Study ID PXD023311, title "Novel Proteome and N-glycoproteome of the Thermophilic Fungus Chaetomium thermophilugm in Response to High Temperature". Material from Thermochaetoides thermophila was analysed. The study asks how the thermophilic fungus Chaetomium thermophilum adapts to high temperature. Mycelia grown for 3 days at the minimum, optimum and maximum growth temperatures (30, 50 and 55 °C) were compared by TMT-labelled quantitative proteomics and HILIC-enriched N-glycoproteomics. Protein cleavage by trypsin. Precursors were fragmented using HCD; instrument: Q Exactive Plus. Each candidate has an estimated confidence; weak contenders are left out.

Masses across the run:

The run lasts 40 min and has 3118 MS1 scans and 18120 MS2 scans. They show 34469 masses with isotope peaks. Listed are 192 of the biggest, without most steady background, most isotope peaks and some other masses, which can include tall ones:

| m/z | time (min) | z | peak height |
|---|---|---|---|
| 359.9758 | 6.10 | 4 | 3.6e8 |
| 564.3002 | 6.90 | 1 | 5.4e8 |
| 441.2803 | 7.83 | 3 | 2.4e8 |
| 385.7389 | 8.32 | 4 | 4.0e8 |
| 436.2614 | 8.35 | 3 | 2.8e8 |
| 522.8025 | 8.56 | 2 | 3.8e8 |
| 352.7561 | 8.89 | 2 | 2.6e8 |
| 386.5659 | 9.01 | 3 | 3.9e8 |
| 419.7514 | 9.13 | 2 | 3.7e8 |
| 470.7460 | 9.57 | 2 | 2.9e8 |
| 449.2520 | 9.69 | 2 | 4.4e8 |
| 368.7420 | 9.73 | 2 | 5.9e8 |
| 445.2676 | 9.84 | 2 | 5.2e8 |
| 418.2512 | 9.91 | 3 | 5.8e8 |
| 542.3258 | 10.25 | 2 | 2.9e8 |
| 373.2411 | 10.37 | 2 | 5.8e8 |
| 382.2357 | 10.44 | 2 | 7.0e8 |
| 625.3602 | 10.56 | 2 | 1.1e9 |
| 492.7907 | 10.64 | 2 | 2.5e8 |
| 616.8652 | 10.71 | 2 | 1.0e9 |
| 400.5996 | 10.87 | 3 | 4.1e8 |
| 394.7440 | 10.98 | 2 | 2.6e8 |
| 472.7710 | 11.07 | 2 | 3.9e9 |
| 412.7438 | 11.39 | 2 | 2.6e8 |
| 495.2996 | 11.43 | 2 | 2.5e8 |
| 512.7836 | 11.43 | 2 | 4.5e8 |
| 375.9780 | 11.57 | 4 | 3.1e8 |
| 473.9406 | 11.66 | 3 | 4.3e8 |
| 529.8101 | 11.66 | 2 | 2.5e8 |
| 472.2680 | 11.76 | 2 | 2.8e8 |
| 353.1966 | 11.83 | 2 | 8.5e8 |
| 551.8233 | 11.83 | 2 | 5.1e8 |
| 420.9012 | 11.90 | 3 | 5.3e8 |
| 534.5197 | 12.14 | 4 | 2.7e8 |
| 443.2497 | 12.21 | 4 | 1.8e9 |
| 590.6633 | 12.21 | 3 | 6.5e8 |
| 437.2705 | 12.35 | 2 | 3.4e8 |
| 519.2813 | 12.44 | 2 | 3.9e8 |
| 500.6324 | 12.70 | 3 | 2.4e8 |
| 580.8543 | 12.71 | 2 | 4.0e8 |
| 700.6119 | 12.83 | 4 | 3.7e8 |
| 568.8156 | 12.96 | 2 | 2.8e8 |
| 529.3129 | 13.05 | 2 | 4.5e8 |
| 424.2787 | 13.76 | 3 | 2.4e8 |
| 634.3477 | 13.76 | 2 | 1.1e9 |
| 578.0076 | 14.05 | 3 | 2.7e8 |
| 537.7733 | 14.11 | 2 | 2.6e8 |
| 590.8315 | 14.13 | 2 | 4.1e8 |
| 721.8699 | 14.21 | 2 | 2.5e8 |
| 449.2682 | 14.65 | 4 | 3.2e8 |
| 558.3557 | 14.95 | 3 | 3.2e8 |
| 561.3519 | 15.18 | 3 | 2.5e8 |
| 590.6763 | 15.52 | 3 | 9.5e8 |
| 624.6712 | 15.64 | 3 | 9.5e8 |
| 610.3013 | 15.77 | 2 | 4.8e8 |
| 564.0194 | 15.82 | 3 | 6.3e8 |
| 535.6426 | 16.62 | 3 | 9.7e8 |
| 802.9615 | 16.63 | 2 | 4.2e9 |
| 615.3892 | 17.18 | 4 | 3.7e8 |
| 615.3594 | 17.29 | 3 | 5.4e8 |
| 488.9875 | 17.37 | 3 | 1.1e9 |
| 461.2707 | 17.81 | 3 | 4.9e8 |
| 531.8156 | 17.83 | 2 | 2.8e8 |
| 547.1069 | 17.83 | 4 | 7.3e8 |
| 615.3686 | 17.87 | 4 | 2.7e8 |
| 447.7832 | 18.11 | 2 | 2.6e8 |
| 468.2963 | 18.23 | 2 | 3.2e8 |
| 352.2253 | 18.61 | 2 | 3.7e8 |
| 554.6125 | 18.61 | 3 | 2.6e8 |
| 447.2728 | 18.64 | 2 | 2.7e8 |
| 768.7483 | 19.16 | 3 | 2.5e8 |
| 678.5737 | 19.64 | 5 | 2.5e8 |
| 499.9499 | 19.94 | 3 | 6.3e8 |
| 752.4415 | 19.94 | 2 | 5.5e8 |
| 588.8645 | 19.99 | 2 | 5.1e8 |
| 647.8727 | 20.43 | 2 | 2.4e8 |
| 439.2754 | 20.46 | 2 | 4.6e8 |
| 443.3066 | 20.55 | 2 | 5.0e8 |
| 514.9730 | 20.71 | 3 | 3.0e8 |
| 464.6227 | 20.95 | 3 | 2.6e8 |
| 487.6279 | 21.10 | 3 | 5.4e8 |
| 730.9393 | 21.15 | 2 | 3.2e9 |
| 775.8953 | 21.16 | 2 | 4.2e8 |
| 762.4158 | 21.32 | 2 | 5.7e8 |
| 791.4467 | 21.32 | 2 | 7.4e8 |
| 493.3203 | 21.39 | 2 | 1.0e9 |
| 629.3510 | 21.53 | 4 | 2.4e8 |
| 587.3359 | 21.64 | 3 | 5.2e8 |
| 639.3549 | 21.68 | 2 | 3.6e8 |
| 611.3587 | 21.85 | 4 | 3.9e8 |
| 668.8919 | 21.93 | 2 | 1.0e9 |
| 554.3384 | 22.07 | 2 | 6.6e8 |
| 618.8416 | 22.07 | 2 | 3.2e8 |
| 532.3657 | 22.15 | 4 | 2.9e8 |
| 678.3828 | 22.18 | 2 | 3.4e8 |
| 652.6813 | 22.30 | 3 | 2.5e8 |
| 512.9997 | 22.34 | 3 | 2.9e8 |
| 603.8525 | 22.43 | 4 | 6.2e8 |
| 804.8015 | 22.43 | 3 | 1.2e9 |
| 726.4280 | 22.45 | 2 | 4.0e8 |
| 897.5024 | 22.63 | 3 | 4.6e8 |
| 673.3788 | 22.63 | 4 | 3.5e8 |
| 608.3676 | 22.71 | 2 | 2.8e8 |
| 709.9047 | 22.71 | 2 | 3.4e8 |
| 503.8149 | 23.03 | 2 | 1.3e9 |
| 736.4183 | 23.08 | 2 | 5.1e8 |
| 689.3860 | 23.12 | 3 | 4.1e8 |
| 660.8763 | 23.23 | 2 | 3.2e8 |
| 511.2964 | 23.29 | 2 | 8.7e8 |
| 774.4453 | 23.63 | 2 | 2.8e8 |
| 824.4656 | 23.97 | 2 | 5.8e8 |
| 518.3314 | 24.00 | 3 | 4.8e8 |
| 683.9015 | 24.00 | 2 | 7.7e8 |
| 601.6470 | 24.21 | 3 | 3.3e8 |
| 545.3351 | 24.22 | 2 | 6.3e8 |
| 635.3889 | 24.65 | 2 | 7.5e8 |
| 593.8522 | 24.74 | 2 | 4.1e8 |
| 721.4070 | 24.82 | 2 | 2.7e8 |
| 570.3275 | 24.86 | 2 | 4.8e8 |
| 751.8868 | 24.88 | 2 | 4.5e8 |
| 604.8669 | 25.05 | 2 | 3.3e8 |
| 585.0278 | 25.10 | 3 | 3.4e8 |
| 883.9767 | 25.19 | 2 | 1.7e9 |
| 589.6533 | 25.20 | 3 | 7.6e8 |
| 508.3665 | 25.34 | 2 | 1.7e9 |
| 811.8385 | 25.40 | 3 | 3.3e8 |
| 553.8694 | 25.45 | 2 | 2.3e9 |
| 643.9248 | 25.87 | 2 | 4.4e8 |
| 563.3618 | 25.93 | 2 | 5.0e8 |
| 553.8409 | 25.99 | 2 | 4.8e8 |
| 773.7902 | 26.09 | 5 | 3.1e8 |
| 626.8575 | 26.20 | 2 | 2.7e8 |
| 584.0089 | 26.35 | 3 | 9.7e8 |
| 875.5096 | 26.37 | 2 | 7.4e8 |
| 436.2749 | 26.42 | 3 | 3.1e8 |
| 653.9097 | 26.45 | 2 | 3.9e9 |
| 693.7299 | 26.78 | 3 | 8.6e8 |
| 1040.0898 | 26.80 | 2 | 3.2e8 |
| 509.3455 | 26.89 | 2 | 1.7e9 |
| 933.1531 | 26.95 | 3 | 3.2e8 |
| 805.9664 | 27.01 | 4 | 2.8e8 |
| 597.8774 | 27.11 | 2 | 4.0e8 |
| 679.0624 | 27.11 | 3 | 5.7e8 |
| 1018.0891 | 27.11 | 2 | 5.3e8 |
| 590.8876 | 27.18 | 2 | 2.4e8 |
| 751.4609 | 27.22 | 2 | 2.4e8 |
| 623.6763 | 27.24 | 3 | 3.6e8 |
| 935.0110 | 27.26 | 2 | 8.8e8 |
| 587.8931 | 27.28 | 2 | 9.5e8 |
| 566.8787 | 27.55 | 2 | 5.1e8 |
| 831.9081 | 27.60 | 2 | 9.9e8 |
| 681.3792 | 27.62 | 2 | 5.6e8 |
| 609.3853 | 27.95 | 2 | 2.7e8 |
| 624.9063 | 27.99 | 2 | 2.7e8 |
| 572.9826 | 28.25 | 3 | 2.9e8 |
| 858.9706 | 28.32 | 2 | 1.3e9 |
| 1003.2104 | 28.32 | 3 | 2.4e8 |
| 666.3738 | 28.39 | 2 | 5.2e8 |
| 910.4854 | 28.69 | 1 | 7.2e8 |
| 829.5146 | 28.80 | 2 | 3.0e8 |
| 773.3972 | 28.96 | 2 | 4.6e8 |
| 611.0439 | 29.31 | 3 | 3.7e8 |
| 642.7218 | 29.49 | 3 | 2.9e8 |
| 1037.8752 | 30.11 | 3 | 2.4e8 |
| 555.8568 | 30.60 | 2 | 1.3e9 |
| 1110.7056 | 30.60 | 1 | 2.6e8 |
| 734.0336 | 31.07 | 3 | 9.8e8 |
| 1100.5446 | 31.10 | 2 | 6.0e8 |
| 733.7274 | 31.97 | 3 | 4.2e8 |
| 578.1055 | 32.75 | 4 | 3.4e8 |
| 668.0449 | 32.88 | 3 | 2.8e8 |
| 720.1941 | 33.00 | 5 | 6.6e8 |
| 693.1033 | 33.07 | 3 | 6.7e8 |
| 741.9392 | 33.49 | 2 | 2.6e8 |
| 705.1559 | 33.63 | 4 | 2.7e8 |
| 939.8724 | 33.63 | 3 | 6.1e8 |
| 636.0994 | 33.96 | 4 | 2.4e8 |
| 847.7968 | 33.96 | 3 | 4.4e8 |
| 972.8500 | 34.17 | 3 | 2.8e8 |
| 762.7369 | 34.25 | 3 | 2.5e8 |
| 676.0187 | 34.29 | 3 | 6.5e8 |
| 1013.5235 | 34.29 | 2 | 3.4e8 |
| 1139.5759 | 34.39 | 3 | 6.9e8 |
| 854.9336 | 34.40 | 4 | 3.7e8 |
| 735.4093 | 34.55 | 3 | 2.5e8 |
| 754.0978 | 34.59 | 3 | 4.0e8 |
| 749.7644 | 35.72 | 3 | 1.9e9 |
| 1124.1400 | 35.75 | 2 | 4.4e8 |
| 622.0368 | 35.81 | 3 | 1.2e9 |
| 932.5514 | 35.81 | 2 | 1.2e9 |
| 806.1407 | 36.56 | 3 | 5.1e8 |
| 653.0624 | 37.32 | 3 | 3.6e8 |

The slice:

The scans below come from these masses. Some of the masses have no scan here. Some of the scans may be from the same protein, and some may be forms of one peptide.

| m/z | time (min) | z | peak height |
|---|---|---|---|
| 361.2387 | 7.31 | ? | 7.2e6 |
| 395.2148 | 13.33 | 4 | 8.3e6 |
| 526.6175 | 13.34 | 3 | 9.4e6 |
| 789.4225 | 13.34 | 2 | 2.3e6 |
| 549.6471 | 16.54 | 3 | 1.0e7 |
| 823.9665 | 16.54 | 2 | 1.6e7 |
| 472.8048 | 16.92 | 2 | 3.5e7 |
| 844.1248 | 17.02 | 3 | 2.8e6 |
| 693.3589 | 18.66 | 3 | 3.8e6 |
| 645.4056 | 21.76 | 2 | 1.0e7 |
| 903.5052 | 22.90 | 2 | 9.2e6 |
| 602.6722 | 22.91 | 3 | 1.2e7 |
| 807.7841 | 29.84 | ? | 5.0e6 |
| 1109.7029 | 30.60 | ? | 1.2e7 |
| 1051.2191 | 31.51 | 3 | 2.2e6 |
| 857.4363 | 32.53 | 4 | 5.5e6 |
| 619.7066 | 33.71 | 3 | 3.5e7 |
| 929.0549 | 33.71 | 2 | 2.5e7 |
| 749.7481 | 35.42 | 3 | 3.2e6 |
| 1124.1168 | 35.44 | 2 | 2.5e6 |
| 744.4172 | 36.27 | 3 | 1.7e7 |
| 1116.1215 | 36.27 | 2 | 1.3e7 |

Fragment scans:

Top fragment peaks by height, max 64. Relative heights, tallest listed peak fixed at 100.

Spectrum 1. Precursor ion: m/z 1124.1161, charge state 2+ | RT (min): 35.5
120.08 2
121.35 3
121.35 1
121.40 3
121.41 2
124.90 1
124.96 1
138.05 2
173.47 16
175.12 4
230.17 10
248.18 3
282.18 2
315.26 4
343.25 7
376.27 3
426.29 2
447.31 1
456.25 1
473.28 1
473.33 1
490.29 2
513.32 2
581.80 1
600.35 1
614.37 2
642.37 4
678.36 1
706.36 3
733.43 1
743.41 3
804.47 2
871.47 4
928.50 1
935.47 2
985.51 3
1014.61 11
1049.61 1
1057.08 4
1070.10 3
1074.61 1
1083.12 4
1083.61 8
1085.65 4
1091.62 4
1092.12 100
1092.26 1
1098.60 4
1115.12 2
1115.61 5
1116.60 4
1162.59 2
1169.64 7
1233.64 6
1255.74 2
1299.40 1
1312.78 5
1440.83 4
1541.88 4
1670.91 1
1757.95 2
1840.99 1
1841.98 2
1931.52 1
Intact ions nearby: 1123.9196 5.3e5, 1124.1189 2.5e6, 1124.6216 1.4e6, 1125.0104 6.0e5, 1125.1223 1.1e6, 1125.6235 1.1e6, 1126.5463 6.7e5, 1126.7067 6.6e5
ID: (+229.16)-LM(+15.99)SETQGGLAPLAFLNALR
Assignment confidence: confident
Annotated peaks: p-64^2 = 1092.12; y9 = 1014.61; whole tag = 230.17; b1 = 343.25; b10-64 = 1169.64; b10 = 1233.64; y13 = 1312.78; p-17^2 = 1115.61; y14 = 1440.83; a1 = 315.26; b9-64 = 1098.60; y10 = 1085.65; b4-64 = 642.37; y1 = 175.12; y15 = 1541.88; b6-64 = 871.47; b8-64 = 985.51; b5-64 = 743.41; b4 = 706.36; b2-64 = 426.29; imm(F) = 120.08; y12 = 1255.74; internal-LAP = 282.18; y17 = 1757.95; b2 = 490.29; p-18^2 = 1115.12; b6 = 935.47; y18-64 isotope = 1841.98; b9 = 1162.59; b3-64 = 513.32; y7 = 804.47; y6 = 733.43; y16 = 1670.91; y4 = 473.28; b7-64 = 928.50; y18-64 = 1840.99; a4 = 678.36; y4-17 = 456.25

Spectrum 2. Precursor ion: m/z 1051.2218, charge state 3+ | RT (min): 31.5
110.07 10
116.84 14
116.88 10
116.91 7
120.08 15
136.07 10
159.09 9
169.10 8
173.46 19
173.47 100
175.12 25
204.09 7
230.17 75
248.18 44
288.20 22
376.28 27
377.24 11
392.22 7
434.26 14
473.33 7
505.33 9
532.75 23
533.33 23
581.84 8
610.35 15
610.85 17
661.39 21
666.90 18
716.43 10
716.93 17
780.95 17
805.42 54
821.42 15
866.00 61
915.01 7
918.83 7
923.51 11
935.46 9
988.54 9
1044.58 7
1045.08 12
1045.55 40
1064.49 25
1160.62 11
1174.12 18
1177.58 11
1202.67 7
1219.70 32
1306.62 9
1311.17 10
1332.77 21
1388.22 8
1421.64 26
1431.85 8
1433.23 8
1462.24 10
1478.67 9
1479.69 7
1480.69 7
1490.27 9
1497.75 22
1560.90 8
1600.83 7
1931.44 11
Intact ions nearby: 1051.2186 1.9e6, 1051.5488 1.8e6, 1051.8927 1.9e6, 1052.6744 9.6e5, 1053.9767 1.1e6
ID: (+229.16)-FGVQC(+57.02)NELEDGIEVIGK(+229.16)PYQELR
Assignment confidence: confident
Annotated peaks: whole tag = 230.17; y13^2 = 866.00; y6 = 805.42; p-17^3 = 1045.55; y8 = 1219.70; b10 = 1421.64; b7 = 1064.49; y1 = 175.12; b3 = 533.33; y2 = 288.20; b4 = 661.39; y9 = 1332.77; b17^2 = 1174.12; y9^2 = 666.90; y8^2 isotope = 610.85; y11^2 = 780.95; imm(F) = 120.08; y8^2 = 610.35; b5 = 821.42; b2 = 434.26; y16^2 isotope = 1045.08; b8 = 1177.58; b1 = 377.24; y14^2 = 923.51; imm(Y) = 136.07; y10^2 = 716.43; b11 = 1478.67; a3 = 505.33; b6 = 935.46; b9 = 1306.62; y7^2 = 581.84; y22^2 = 1388.22; y10 = 1431.85; y11 = 1560.90; y8-17 = 1202.67; y14-17^2 = 915.01; y16^2 = 1044.58

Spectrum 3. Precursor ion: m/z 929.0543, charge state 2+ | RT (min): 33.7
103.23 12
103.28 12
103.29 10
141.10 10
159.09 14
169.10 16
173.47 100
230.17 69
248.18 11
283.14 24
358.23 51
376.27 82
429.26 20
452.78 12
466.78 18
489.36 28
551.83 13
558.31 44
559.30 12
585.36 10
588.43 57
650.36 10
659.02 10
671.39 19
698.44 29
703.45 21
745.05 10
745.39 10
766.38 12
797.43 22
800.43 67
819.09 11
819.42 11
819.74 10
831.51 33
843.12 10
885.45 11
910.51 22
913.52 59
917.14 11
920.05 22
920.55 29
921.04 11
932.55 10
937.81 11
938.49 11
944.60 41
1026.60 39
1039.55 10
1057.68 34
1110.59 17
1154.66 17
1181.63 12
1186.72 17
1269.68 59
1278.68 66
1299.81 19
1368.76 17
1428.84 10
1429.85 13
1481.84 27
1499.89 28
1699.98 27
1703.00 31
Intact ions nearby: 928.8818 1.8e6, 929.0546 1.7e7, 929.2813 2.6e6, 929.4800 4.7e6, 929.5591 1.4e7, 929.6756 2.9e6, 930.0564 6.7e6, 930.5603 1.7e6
ID: (+229.16)-QAELELLQDVIK(+229.16)
Assignment confidence: confident
Annotated peaks: y1 = 376.27; whole tag = 230.17; b5 = 800.43; b6 = 913.52; b9 = 1269.68; y3 = 588.43; b1 = 358.23; b3 = 558.31; y6 = 944.60; b7 = 1026.60; y7 = 1057.68; y5 = 831.51; p-17^2 = 920.55; y11 = 1499.89; y2 = 489.36; b11 = 1481.84; p-18^2 = 920.05; y4 = 703.45; b2 = 429.26; y9 = 1299.81; b4 = 671.39; y8 = 1186.72; b10 = 1368.76; b8 = 1154.66; y10 isotope = 1429.85; y10 = 1428.84; y8-17^2 = 585.36

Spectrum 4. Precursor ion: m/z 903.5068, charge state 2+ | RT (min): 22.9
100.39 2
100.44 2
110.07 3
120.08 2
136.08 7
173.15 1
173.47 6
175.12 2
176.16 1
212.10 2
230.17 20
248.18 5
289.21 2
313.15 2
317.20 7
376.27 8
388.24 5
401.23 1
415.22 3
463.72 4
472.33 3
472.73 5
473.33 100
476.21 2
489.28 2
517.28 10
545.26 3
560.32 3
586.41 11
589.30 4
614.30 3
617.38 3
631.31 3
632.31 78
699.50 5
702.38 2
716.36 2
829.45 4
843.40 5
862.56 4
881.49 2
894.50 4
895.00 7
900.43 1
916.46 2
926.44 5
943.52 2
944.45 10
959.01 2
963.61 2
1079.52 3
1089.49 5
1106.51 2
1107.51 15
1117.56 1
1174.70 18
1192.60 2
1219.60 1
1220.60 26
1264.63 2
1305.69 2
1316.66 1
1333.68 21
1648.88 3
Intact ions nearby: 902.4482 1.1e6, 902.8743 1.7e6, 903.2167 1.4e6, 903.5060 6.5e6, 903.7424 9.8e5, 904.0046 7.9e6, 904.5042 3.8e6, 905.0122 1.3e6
ID: (+229.16)-SAEDPNTYLIPK(+229.16)
Assignment confidence: confident
Annotated peaks: y2 = 473.33; b4 = 632.31; b9 = 1220.60; b10 = 1333.68; whole tag = 230.17; y8 = 1174.70; b8 = 1107.51; y3 = 586.41; b7 = 944.45; b3 = 517.28; y1 = 376.27; p-17^2 = 895.00; imm(Y) = 136.08; b1 = 317.20; b6 = 843.40; b2 = 388.24; b7-18 = 926.44; y4 = 699.50; p-18^2 = 894.50; internal-PNTYL = 589.30; y5 = 862.56; a8 = 1079.52; b4-18 = 614.30; a9 = 1192.60; internal-PNT = 313.15; a3 = 489.28; a10 = 1305.69; internal-PNTY = 476.21; internal-PNTYLI = 702.38; internal-PN = 212.10; y6 = 963.61; a7 = 916.46; a1 = 289.21; b10-17 = 1316.66

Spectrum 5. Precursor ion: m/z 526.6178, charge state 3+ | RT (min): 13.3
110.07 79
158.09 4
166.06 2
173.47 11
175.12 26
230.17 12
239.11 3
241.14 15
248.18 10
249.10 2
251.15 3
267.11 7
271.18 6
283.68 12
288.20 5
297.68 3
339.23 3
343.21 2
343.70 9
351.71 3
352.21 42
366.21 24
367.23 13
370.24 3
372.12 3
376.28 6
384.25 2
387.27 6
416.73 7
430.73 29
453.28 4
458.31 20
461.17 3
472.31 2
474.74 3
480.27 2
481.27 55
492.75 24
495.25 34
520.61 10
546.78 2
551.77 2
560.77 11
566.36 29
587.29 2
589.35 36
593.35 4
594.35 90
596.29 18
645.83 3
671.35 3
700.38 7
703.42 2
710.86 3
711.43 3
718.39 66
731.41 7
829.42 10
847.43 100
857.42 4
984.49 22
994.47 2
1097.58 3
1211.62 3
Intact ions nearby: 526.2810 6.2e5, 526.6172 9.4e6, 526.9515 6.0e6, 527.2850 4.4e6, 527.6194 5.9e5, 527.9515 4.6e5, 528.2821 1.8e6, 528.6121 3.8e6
ID: (+229.16)-HNLHEEMAVLR
Assignment confidence: confident
Annotated peaks: y7 = 847.43; b3 = 594.35; imm(H) = 110.07; y6 = 718.39; b2 = 481.27; y5 = 589.35; b6^2 = 495.25; b5^2 = 430.73; a3 = 566.36; y1 = 175.12; y8^2 = 492.75; b4^2 = 366.21; y8 = 984.49; y4 = 458.31; b8^2 = 596.29; b2^2 = 241.14; b1 = 367.23; whole tag = 230.17; b7^2 = 560.77; y7-18 = 829.42; p-18^3 = 520.61; internal-HE = 267.11; y6-18 = 700.38; b4 = 731.41; y3 = 387.27; y2-17 = 271.18; y2 = 288.20; y1-17 = 158.09; a2 = 453.28; y10 = 1211.62; b3^2 = 297.68; y9 = 1097.58; a1 = 339.23; internal-HE-28 = 239.11; b9^2 = 645.83; y3-17 = 370.24; internal-LH = 251.15; internal-EEMA = 461.17; a4 = 703.42; b8-18^2 = 587.29; b7-18^2 = 551.77; internal-HE-18 = 249.10

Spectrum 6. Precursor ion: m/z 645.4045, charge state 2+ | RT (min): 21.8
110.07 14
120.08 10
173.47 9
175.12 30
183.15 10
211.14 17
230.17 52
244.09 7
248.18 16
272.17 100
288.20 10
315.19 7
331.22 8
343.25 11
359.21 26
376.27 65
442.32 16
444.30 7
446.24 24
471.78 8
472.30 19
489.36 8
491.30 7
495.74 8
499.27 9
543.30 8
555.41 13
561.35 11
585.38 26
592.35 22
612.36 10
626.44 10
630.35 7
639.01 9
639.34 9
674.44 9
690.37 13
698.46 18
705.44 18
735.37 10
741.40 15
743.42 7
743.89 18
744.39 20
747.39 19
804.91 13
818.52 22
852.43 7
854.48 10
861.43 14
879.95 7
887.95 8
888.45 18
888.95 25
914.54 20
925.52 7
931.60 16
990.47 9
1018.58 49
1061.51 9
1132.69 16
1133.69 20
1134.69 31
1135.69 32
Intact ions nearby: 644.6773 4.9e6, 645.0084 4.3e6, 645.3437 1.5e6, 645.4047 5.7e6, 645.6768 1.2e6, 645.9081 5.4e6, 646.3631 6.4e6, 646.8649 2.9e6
ID: (+229.16)-EILITDK(+229.16)
Assignment confidence: confident
Annotated peaks: y1 = 376.27; whole tag = 230.17; b3 = 585.38; b1 = 359.21; y3 = 592.35; y5 = 818.52; b6 = 914.54; b2 = 472.30; b4 = 698.46; y4 = 705.44; y6 = 931.60; a1 = 331.22; y2 = 491.30; a2 = 444.30
Likely also present: (+229.16)-SEPFGNEALELANRR [z=3] - y1 = 175.12; b2 = 446.24; b3 = 543.30; b4 = 690.37; b5 = 747.39; b6 = 861.43; b7 = 990.47; b8 = 1061.51

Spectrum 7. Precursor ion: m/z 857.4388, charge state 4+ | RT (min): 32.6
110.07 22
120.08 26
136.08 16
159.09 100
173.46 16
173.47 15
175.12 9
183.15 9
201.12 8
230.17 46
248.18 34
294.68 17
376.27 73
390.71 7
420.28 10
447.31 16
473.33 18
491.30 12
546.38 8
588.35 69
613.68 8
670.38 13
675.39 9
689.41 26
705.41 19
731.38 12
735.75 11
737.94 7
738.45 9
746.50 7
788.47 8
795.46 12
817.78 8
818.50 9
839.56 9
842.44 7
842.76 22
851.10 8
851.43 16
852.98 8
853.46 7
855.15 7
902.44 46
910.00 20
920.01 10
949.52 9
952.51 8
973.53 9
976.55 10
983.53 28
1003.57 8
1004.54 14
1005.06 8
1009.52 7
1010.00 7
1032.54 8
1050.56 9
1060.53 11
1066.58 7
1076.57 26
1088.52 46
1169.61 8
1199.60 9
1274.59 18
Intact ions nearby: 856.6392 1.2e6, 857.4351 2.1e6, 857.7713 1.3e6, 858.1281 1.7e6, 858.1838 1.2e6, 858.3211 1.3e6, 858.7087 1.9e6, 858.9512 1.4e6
ID: (+229.16)-VGTEDGNWWWFNDDK(+229.16)ISEVTPDK(+229.16) picked at isotope +1
Assignment confidence: confident
Annotated peaks: imm(W) = 159.09; y1 = 376.27; y3 = 588.35; b8 = 1088.52; b7 = 902.44; whole tag = 230.17; y13^2 = 983.53; y14^2 = 1076.57; imm(F) = 120.08; y4 = 689.41; y12^2 = 910.00; b9 = 1274.59; y3^2 = 294.68; y7 = 1004.54; b5 = 731.38; y2 = 491.30; y10^2 = 795.46; a8 = 1060.53; internal-IS = 201.12; y15^2 = 1169.61; y11^2 = 852.98; y5 = 788.47; y9^2 = 737.94

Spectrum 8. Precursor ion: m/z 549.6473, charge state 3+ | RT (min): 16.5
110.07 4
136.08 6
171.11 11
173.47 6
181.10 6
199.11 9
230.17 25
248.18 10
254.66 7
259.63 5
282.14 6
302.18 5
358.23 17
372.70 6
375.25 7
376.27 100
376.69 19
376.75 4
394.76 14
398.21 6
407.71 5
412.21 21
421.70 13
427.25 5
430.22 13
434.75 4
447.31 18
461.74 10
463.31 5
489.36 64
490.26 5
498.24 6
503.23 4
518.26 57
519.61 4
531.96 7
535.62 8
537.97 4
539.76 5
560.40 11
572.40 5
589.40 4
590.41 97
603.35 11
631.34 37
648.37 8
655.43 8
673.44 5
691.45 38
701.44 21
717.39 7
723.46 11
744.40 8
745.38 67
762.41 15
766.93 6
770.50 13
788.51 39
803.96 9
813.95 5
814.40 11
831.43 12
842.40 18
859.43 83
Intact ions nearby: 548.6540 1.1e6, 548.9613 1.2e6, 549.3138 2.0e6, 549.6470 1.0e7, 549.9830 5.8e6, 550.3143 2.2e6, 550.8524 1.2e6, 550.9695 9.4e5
ID: (+229.16)-QC(+57.02)LNNPTTLK(+229.16)
Assignment confidence: confident
Annotated peaks: y1 = 376.27; y3 = 590.41; b5 = 859.43; b4 = 745.38; y2 = 489.36; b2 = 518.26; y5 = 788.51; y4 = 691.45; b3 = 631.34; whole tag = 230.17; b5-17 = 842.40; b1 = 358.23; y5^2 = 394.76; y5-18 = 770.50; a5 = 831.43; internal-PT-28 = 171.11; a3 = 603.35; internal-PT = 199.11; a4 = 717.39; internal-PT-18 = 181.10; y4-18 = 673.44; y3-18 = 572.40; a2 = 490.26

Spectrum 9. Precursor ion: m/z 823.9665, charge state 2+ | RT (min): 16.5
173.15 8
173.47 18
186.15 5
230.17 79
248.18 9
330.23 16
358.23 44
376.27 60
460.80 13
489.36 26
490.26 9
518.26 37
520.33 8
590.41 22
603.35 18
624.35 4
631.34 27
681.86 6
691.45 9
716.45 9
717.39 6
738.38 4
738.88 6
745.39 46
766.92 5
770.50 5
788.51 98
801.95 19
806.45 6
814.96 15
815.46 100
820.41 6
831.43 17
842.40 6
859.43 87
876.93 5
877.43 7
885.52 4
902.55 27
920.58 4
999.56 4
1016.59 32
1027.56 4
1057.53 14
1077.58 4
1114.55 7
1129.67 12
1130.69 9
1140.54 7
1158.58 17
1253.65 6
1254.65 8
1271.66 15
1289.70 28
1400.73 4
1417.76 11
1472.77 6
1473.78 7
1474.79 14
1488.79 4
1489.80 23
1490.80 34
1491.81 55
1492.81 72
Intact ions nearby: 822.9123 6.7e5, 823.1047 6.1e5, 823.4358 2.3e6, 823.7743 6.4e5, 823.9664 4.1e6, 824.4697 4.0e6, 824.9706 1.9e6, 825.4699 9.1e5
The same neutral mass as scan 8, in a different charge state and at about the same time. Recurring here: scan 8's b3, b4, b5, y1, y2, y3, y4 and y5.
ID: (+229.16)-QC(+57.02)LNNPTTLK(+229.16)
Assignment confidence: confident
Annotated peaks: p-17^2 = 815.46; y5 = 788.51; b5 = 859.43; whole tag = 230.17; y1 = 376.27; b4 = 745.39; b1 = 358.23; b2 = 518.26; y7 = 1016.59; y9 = 1289.70; y6 = 902.55; b3 = 631.34; y2 = 489.36; y3 = 590.41; a3 = 603.35; b8 = 1158.58; a5 = 831.43; a1 = 330.23; p-18^2 = 814.96; b9 = 1271.66; b7 = 1057.53; y8 = 1129.67; y4 = 691.45; a2 = 490.26; b9-18 isotope = 1254.65; a4 = 717.39; b5-17 = 842.40; b9-18 = 1253.65; y5-18 = 770.50; y6-17 = 885.52; y7-17 = 999.56

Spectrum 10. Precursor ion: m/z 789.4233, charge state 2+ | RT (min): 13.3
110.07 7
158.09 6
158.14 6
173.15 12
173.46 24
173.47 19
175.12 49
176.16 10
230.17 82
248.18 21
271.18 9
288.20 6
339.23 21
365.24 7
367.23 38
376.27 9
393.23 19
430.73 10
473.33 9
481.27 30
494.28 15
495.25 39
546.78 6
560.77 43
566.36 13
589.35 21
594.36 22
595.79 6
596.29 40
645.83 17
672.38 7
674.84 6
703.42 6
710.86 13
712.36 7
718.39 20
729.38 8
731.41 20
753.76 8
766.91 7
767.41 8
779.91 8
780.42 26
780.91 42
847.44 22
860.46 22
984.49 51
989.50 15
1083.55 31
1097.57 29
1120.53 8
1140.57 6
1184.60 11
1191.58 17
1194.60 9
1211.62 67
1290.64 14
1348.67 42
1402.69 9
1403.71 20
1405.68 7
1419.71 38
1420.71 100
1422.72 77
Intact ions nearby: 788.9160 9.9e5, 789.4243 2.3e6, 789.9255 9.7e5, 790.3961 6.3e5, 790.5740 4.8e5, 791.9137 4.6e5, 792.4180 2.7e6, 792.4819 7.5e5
Same neutral mass as scan 5, at another charge and at about the same time. Shared peaks include that scan's y1, y2, y5, y6, y7, y8, y9 and y10.
ID: (+229.16)-HNLHEEMAVLR
Assignment confidence: confident
Annotated peaks: whole tag = 230.17; y10 = 1211.62; y8 = 984.49; y1 = 175.12; b7^2 = 560.77; p-17^2 = 780.91; b8^2 = 596.29; b6^2 = 495.25; b1 = 367.23; b2 = 481.27; y9 = 1097.57; p-18^2 = 780.42; b5 = 860.46; y7 = 847.44; b3 = 594.36; y5 = 589.35; a1 = 339.23; b4 = 731.41; y6 = 718.39; b8 = 1191.58; b9^2 = 645.83; b6 = 989.50; b9 = 1290.64; a3 = 566.36; b5^2 = 430.73; y2-17 = 271.18; y10-17 = 1194.60; b7 = 1120.53; imm(H) = 110.07; a4 = 703.42; y1-17 = 158.09; y2 = 288.20

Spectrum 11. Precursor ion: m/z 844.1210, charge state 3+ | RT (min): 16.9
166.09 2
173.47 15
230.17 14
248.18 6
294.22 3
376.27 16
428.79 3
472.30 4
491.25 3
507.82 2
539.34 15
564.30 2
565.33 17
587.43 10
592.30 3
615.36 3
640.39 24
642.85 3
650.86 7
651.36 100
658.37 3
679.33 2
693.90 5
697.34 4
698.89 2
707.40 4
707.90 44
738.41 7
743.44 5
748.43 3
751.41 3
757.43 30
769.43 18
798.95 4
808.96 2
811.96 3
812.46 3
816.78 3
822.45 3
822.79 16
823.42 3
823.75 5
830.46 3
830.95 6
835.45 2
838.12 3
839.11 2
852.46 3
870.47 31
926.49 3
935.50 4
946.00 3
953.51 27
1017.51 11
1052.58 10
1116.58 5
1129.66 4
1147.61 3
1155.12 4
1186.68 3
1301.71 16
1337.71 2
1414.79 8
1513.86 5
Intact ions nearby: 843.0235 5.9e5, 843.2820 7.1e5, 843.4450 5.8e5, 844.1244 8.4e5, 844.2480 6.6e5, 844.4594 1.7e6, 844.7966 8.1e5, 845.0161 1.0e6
ID: (+229.16)-K(+229.16)PTASADGDIVM(+15.99)TETYK(+229.16)
Assignment confidence: probable
Annotated peaks: b9^2 = 651.36; b10^2 = 707.90; y5 = 870.47; b11^2 = 757.43; y6-64 = 953.51; y3 = 640.39; y4 = 769.43; b7^2 = 565.33; y1 = 376.27; b9 = 1301.71; p-64^3 = 822.79; y2 = 539.34; whole tag = 230.17; y6 = 1017.51; b1 = 587.43; y7-64 = 1052.58; b10 = 1414.79; b12^2 = 830.95; y7 = 1116.58; b11 = 1513.86; b5^2 = 472.30; b7 = 1129.66; y4-18 = 751.41; y5-18 = 852.46; b4^2 = 428.79; p-18^3 = 838.12; b1^2 = 294.22; b14^2 = 946.00; b11-18^2 = 748.43; b8 = 1186.68; b10-18^2 = 698.89; b6^2 = 507.82; y10-64 = 1337.71

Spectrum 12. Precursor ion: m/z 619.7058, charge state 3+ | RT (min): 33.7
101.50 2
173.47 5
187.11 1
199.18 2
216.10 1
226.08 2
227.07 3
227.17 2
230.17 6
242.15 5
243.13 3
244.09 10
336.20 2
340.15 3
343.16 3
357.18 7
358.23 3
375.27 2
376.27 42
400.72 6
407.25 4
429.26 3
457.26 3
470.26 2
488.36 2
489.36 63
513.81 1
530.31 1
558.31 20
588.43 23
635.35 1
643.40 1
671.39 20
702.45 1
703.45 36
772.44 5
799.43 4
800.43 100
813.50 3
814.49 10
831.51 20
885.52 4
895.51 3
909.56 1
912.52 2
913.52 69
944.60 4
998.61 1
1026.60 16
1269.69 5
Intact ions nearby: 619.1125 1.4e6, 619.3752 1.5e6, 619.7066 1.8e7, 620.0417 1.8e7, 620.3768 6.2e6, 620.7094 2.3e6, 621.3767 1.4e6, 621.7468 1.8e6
Same neutral mass as scan 3, at another charge and at about the same time. Recurring here: scan 3's b7, b9, y1, y2, y3, y4, y5 and y6.
ID: (+229.16)-QAELELLQDVIK(+229.16)
Assignment confidence: confident
Annotated peaks: b5 = 800.43; b6 = 913.52; y2 = 489.36; y1 = 376.27; y4 = 703.45; y3 = 588.43; y5 = 831.51; b4 = 671.39; b3 = 558.31; b7 = 1026.60; y5-17 = 814.49; internal-QD = 244.09; internal-LQD = 357.18; whole tag = 230.17; a5 = 772.44; internal-LQ = 242.15; b9 = 1269.69; y5-18^2 = 407.25; a6 = 885.52; y6 = 944.60; internal-EL = 243.13; b2 = 429.26; y5-18 = 813.50; b1 = 358.23; internal-QDV = 343.16; b6-18 = 895.51; internal-LL-28 = 199.18; internal-LLQD = 470.26; internal-LL = 227.17; a4 = 643.40; a7 = 998.61; a3 = 530.31; internal-QD-28 = 216.10

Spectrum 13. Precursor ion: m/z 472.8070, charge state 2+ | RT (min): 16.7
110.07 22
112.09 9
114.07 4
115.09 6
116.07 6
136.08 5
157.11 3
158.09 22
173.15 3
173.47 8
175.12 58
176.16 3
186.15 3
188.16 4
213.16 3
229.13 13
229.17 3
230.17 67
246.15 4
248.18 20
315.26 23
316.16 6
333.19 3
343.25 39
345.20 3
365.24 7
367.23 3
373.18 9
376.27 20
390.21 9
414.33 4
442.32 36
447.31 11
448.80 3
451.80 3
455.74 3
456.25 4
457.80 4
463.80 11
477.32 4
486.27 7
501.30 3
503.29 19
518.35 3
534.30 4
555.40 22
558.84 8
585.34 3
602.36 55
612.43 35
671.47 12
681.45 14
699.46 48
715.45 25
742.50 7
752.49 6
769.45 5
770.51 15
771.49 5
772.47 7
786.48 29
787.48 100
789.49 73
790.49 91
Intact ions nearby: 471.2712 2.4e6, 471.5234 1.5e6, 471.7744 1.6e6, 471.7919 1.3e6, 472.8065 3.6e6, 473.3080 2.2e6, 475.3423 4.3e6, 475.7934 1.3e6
ID: (+229.16)-IVLGSAR
Assignment confidence: likely
Alternative assignments: (+229.16)-LVIGSAR [unlikely]
Annotated peaks (best match): whole tag = 230.17; y1 = 175.12; y6 = 602.36; b5 = 699.46; b1 = 343.25; b2 = 442.32; b4 = 612.43; a1 = 315.26; b3 = 555.40; y1-17 = 158.09; y5 = 503.29; b5-18 = 681.45; y2-17 = 229.13; a5 = 671.47; p-18^2 = 463.80; y4 = 390.21; imm(R-17) = 112.09; y4-17 = 373.18; y5-17 = 486.27; b6-18 = 752.49; y3-17 = 316.16; y2 = 246.15; a2 = 414.33; y6-17 = 585.34; internal-VL = 213.16; y3 = 333.19; y1-18 = 157.11

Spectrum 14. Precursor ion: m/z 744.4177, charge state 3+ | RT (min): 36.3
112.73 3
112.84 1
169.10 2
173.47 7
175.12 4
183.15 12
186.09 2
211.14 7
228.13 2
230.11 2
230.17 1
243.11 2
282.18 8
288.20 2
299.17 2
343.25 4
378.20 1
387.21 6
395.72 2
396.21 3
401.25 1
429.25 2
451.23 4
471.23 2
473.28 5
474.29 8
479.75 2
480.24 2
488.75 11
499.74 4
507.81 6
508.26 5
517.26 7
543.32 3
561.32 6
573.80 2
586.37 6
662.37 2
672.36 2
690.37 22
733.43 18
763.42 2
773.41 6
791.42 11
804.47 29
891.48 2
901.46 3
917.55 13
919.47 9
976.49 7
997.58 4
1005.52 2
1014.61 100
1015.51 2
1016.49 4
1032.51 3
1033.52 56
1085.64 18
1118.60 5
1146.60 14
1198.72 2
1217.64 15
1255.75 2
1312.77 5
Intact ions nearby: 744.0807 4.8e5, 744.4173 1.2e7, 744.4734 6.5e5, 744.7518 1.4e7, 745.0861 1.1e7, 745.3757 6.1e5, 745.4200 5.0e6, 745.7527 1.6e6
Against scan 1, this peptide measures about 15.99 Da lighter. The peaks in common include scan 1's y1, y4, y6, y7, y9, y10, y12 and y13. Moved by the same mass: that scan's b2 to 474.29, b4 to 690.37, b6 to 919.47, b9 to 1146.60, b10 to 1217.64.
ID: (+229.16)-LMSETQGGLAPLAFLNALR
Assignment confidence: confident
Annotated peaks: y9 = 1014.61; b8 = 1033.52; y7 = 804.47; b4 = 690.37; y10 = 1085.64; y6 = 733.43; b10 = 1217.64; b9 = 1146.60; y8 = 917.55; internal-PL-28 = 183.15; b5 = 791.42; b6 = 919.47; internal-LAP = 282.18; b2 = 474.29; internal-PL = 211.14; b7 = 976.49; b5-18 = 773.41; y9^2 = 507.81; y5 = 586.37; b3 = 561.32; y13 = 1312.77; y4 = 473.28; a9 = 1118.60; y1 = 175.12; b8-17 = 1016.49; b1 = 343.25; y9-17 = 997.58; b6-18 = 901.46; y10^2 = 543.32; internal-LN = 228.13; y12 = 1255.75; internal-PLAF = 429.25; y11 = 1198.72; a4 = 662.37; a8 = 1005.52; internal-AP = 169.10; internal-TQ = 230.11; b4-18 = 672.36; a6 = 891.48; internal-QG = 186.09; internal-LNA = 299.17; internal-QGG = 243.11; a5 = 763.42; y2 = 288.20; b8-18 = 1015.51; whole tag = 230.17

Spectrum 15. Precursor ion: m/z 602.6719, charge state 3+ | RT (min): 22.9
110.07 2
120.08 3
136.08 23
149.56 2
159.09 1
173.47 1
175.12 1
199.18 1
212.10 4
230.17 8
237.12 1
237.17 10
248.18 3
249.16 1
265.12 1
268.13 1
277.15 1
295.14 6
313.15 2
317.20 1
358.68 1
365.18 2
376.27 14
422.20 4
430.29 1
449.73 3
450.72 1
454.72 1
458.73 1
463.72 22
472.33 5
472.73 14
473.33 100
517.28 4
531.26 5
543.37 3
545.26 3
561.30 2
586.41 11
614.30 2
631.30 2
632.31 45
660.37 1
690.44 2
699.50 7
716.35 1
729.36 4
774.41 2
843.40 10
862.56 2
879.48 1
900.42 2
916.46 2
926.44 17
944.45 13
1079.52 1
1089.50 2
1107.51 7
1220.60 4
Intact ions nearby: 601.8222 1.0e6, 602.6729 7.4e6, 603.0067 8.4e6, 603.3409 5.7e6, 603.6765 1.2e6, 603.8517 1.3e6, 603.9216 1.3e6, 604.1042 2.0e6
The same neutral mass as scan 4, at another charge and at about the same time. Recurring here: that scan's b7, b8, b9, y1, y2, y3, y4 and y5.
ID: (+229.16)-SAEDPNTYLIPK(+229.16)
Assignment confidence: confident
Annotated peaks: y2 = 473.33; b4 = 632.31; imm(Y) = 136.08; b7-18 = 926.44; y1 = 376.27; b7 = 944.45; y3 = 586.41; b6 = 843.40; y2^2 = 237.17; whole tag = 230.17; b8 = 1107.51; y4 = 699.50; internal-PNT-18 = 295.14; b3 = 517.28; b9 = 1220.60; b5 = 729.36; internal-PN = 212.10; b4-18 = 614.30; b8-18 = 1089.50; internal-PNT = 313.15; a7 = 916.46; y5 = 862.56; a8 = 1079.52; internal-TY-28 = 237.12; internal-YL = 277.15; internal-YL-28 = 249.16; internal-TY = 265.12; b1 = 317.20

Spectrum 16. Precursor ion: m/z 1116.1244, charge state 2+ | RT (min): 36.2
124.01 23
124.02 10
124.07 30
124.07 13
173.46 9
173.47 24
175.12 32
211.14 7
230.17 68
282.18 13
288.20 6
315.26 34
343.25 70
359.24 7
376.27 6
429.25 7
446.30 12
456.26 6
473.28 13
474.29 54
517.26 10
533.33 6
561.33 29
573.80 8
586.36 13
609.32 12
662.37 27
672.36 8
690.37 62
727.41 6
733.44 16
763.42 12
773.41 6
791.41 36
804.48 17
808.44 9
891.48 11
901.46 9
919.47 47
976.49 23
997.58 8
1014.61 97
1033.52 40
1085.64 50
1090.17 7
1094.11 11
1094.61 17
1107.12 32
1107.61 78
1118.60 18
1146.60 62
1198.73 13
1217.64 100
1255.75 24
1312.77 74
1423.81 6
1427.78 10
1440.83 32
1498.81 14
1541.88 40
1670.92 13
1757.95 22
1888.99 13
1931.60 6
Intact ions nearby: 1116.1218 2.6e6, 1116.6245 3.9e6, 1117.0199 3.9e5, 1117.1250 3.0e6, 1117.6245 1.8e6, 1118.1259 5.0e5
Same neutral mass as scan 14, in a different charge state and at about the same time. Shared peaks include that scan's y5, y6, y7, y9, y10, y11, y12 and y13.
ID: (+229.16)-LMSETQGGLAPLAFLNALR
Assignment confidence: confident
Annotated peaks: b10 = 1217.64; y9 = 1014.61; p-17^2 = 1107.61; y13 = 1312.77; b1 = 343.25; whole tag = 230.17; b4 = 690.37; b9 = 1146.60; b2 = 474.29; y10 = 1085.64; b6 = 919.47; b8 = 1033.52; y15 = 1541.88; b5 = 791.41; a1 = 315.26; p-18^2 = 1107.12; y14 = 1440.83; y1 = 175.12; b3 = 561.33; a4 = 662.37; y12 = 1255.75; b7 = 976.49; y17 = 1757.95; a9 = 1118.60; y7 = 804.48; y6 = 733.44; b13 = 1498.81; y5 = 586.36; y11 = 1198.73; internal-LAP = 282.18; y4 = 473.28; y18 = 1888.99; y16 = 1670.92; a2 = 446.30; a5 = 763.42; a6 = 891.48; b12 = 1427.78; b6-18 = 901.46; b4-18 = 672.36; y9-17 = 997.58; y3 = 359.24; internal-PL = 211.14; internal-PLAF = 429.25; a3 = 533.33; y4-17 = 456.26; y14-17 = 1423.81; b5-18 = 773.41; y2 = 288.20

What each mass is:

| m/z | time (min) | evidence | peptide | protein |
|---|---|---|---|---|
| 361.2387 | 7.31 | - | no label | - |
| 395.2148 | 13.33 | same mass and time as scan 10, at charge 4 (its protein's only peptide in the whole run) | (+229.16)-HNLHEEMAVLR | poly(A)-specific ribonuclease (G0S680) (rests on one peptide) |
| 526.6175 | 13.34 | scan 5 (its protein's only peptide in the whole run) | (+229.16)-HNLHEEMAVLR | poly(A)-specific ribonuclease (G0S680) (rests on one peptide) |
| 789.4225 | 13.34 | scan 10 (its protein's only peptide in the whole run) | (+229.16)-HNLHEEMAVLR | poly(A)-specific ribonuclease (G0S680) (rests on one peptide) |
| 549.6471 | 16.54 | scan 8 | (+229.16)-QC(+57.02)LNNPTTLK(+229.16) | Putative lipid-binding protein (G0SC68) |
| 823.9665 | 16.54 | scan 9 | (+229.16)-QC(+57.02)LNNPTTLK(+229.16) | Putative lipid-binding protein (G0SC68) |
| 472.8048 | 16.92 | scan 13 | (+229.16)-IVLGSAR (I or L uncertain) | Pentafunctional AROM polypeptide (G0S061) |
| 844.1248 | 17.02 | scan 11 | (+229.16)-K(+229.16)PTASADGDIVM(+15.99)TETYK(+229.16) | Ubiquitin carboxyl-terminal hydrolase (G0S0X7) |
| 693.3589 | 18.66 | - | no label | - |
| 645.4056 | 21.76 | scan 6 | (+229.16)-EILITDK(+229.16) | Putative lipid-binding protein (G0SC68) |
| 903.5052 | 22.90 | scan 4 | (+229.16)-SAEDPNTYLIPK(+229.16) | Pentafunctional AROM polypeptide (G0S061) |
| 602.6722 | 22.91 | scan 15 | (+229.16)-SAEDPNTYLIPK(+229.16) | Pentafunctional AROM polypeptide (G0S061) |
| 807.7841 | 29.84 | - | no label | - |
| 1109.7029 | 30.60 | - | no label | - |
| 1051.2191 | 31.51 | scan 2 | (+229.16)-FGVQC(+57.02)NELEDGIEVIGK(+229.16)PYQELR | Pentafunctional AROM polypeptide (G0S061) |
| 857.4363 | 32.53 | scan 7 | (+229.16)-VGTEDGNWWWFNDDK(+229.16)ISEVTPDK(+229.16) picked at isotope +1 | Ubiquitin carboxyl-terminal hydrolase (G0S0X7) |
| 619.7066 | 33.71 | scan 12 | (+229.16)-QAELELLQDVIK(+229.16) | Pentafunctional AROM polypeptide (G0S061) |
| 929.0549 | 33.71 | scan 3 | (+229.16)-QAELELLQDVIK(+229.16) | Pentafunctional AROM polypeptide (G0S061) |
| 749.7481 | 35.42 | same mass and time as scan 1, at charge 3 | (+229.16)-LM(+15.99)SETQGGLAPLAFLNALR | Ubiquitin carboxyl-terminal hydrolase (G0S0X7) |
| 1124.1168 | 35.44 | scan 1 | (+229.16)-LM(+15.99)SETQGGLAPLAFLNALR | Ubiquitin carboxyl-terminal hydrolase (G0S0X7) |
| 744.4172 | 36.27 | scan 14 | (+229.16)-LMSETQGGLAPLAFLNALR | Ubiquitin carboxyl-terminal hydrolase (G0S0X7) |
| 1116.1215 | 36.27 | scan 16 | (+229.16)-LMSETQGGLAPLAFLNALR | Ubiquitin carboxyl-terminal hydrolase (G0S0X7) |

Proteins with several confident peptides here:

- Scans 1, 7, 11, 14 and 16: 3 peptides of Ubiquitin carboxyl-terminal hydrolase (CTHT_0011600, G0S0X7, Chaetomium thermophilum). These scans cover residues 163-181, 406-422 and 497-519 of its 549 residues.
- Scans 2, 3, 4, 12, 13 and 15: 4 peptides of Pentafunctional AROM polypeptide (CTHT_0008860, G0S061, Chaetomium thermophilum). These scans cover residues 249-255, 625-636, 768-790 and 926-937 of its 1581 residues.
- Scans 6, 8 and 9: 2 peptides of Putative lipid-binding protein (CTHT_0056130, G0SC68, Chaetomium thermophilum). These scans cover residues 638-644 and 1052-1061 of its 1993 residues.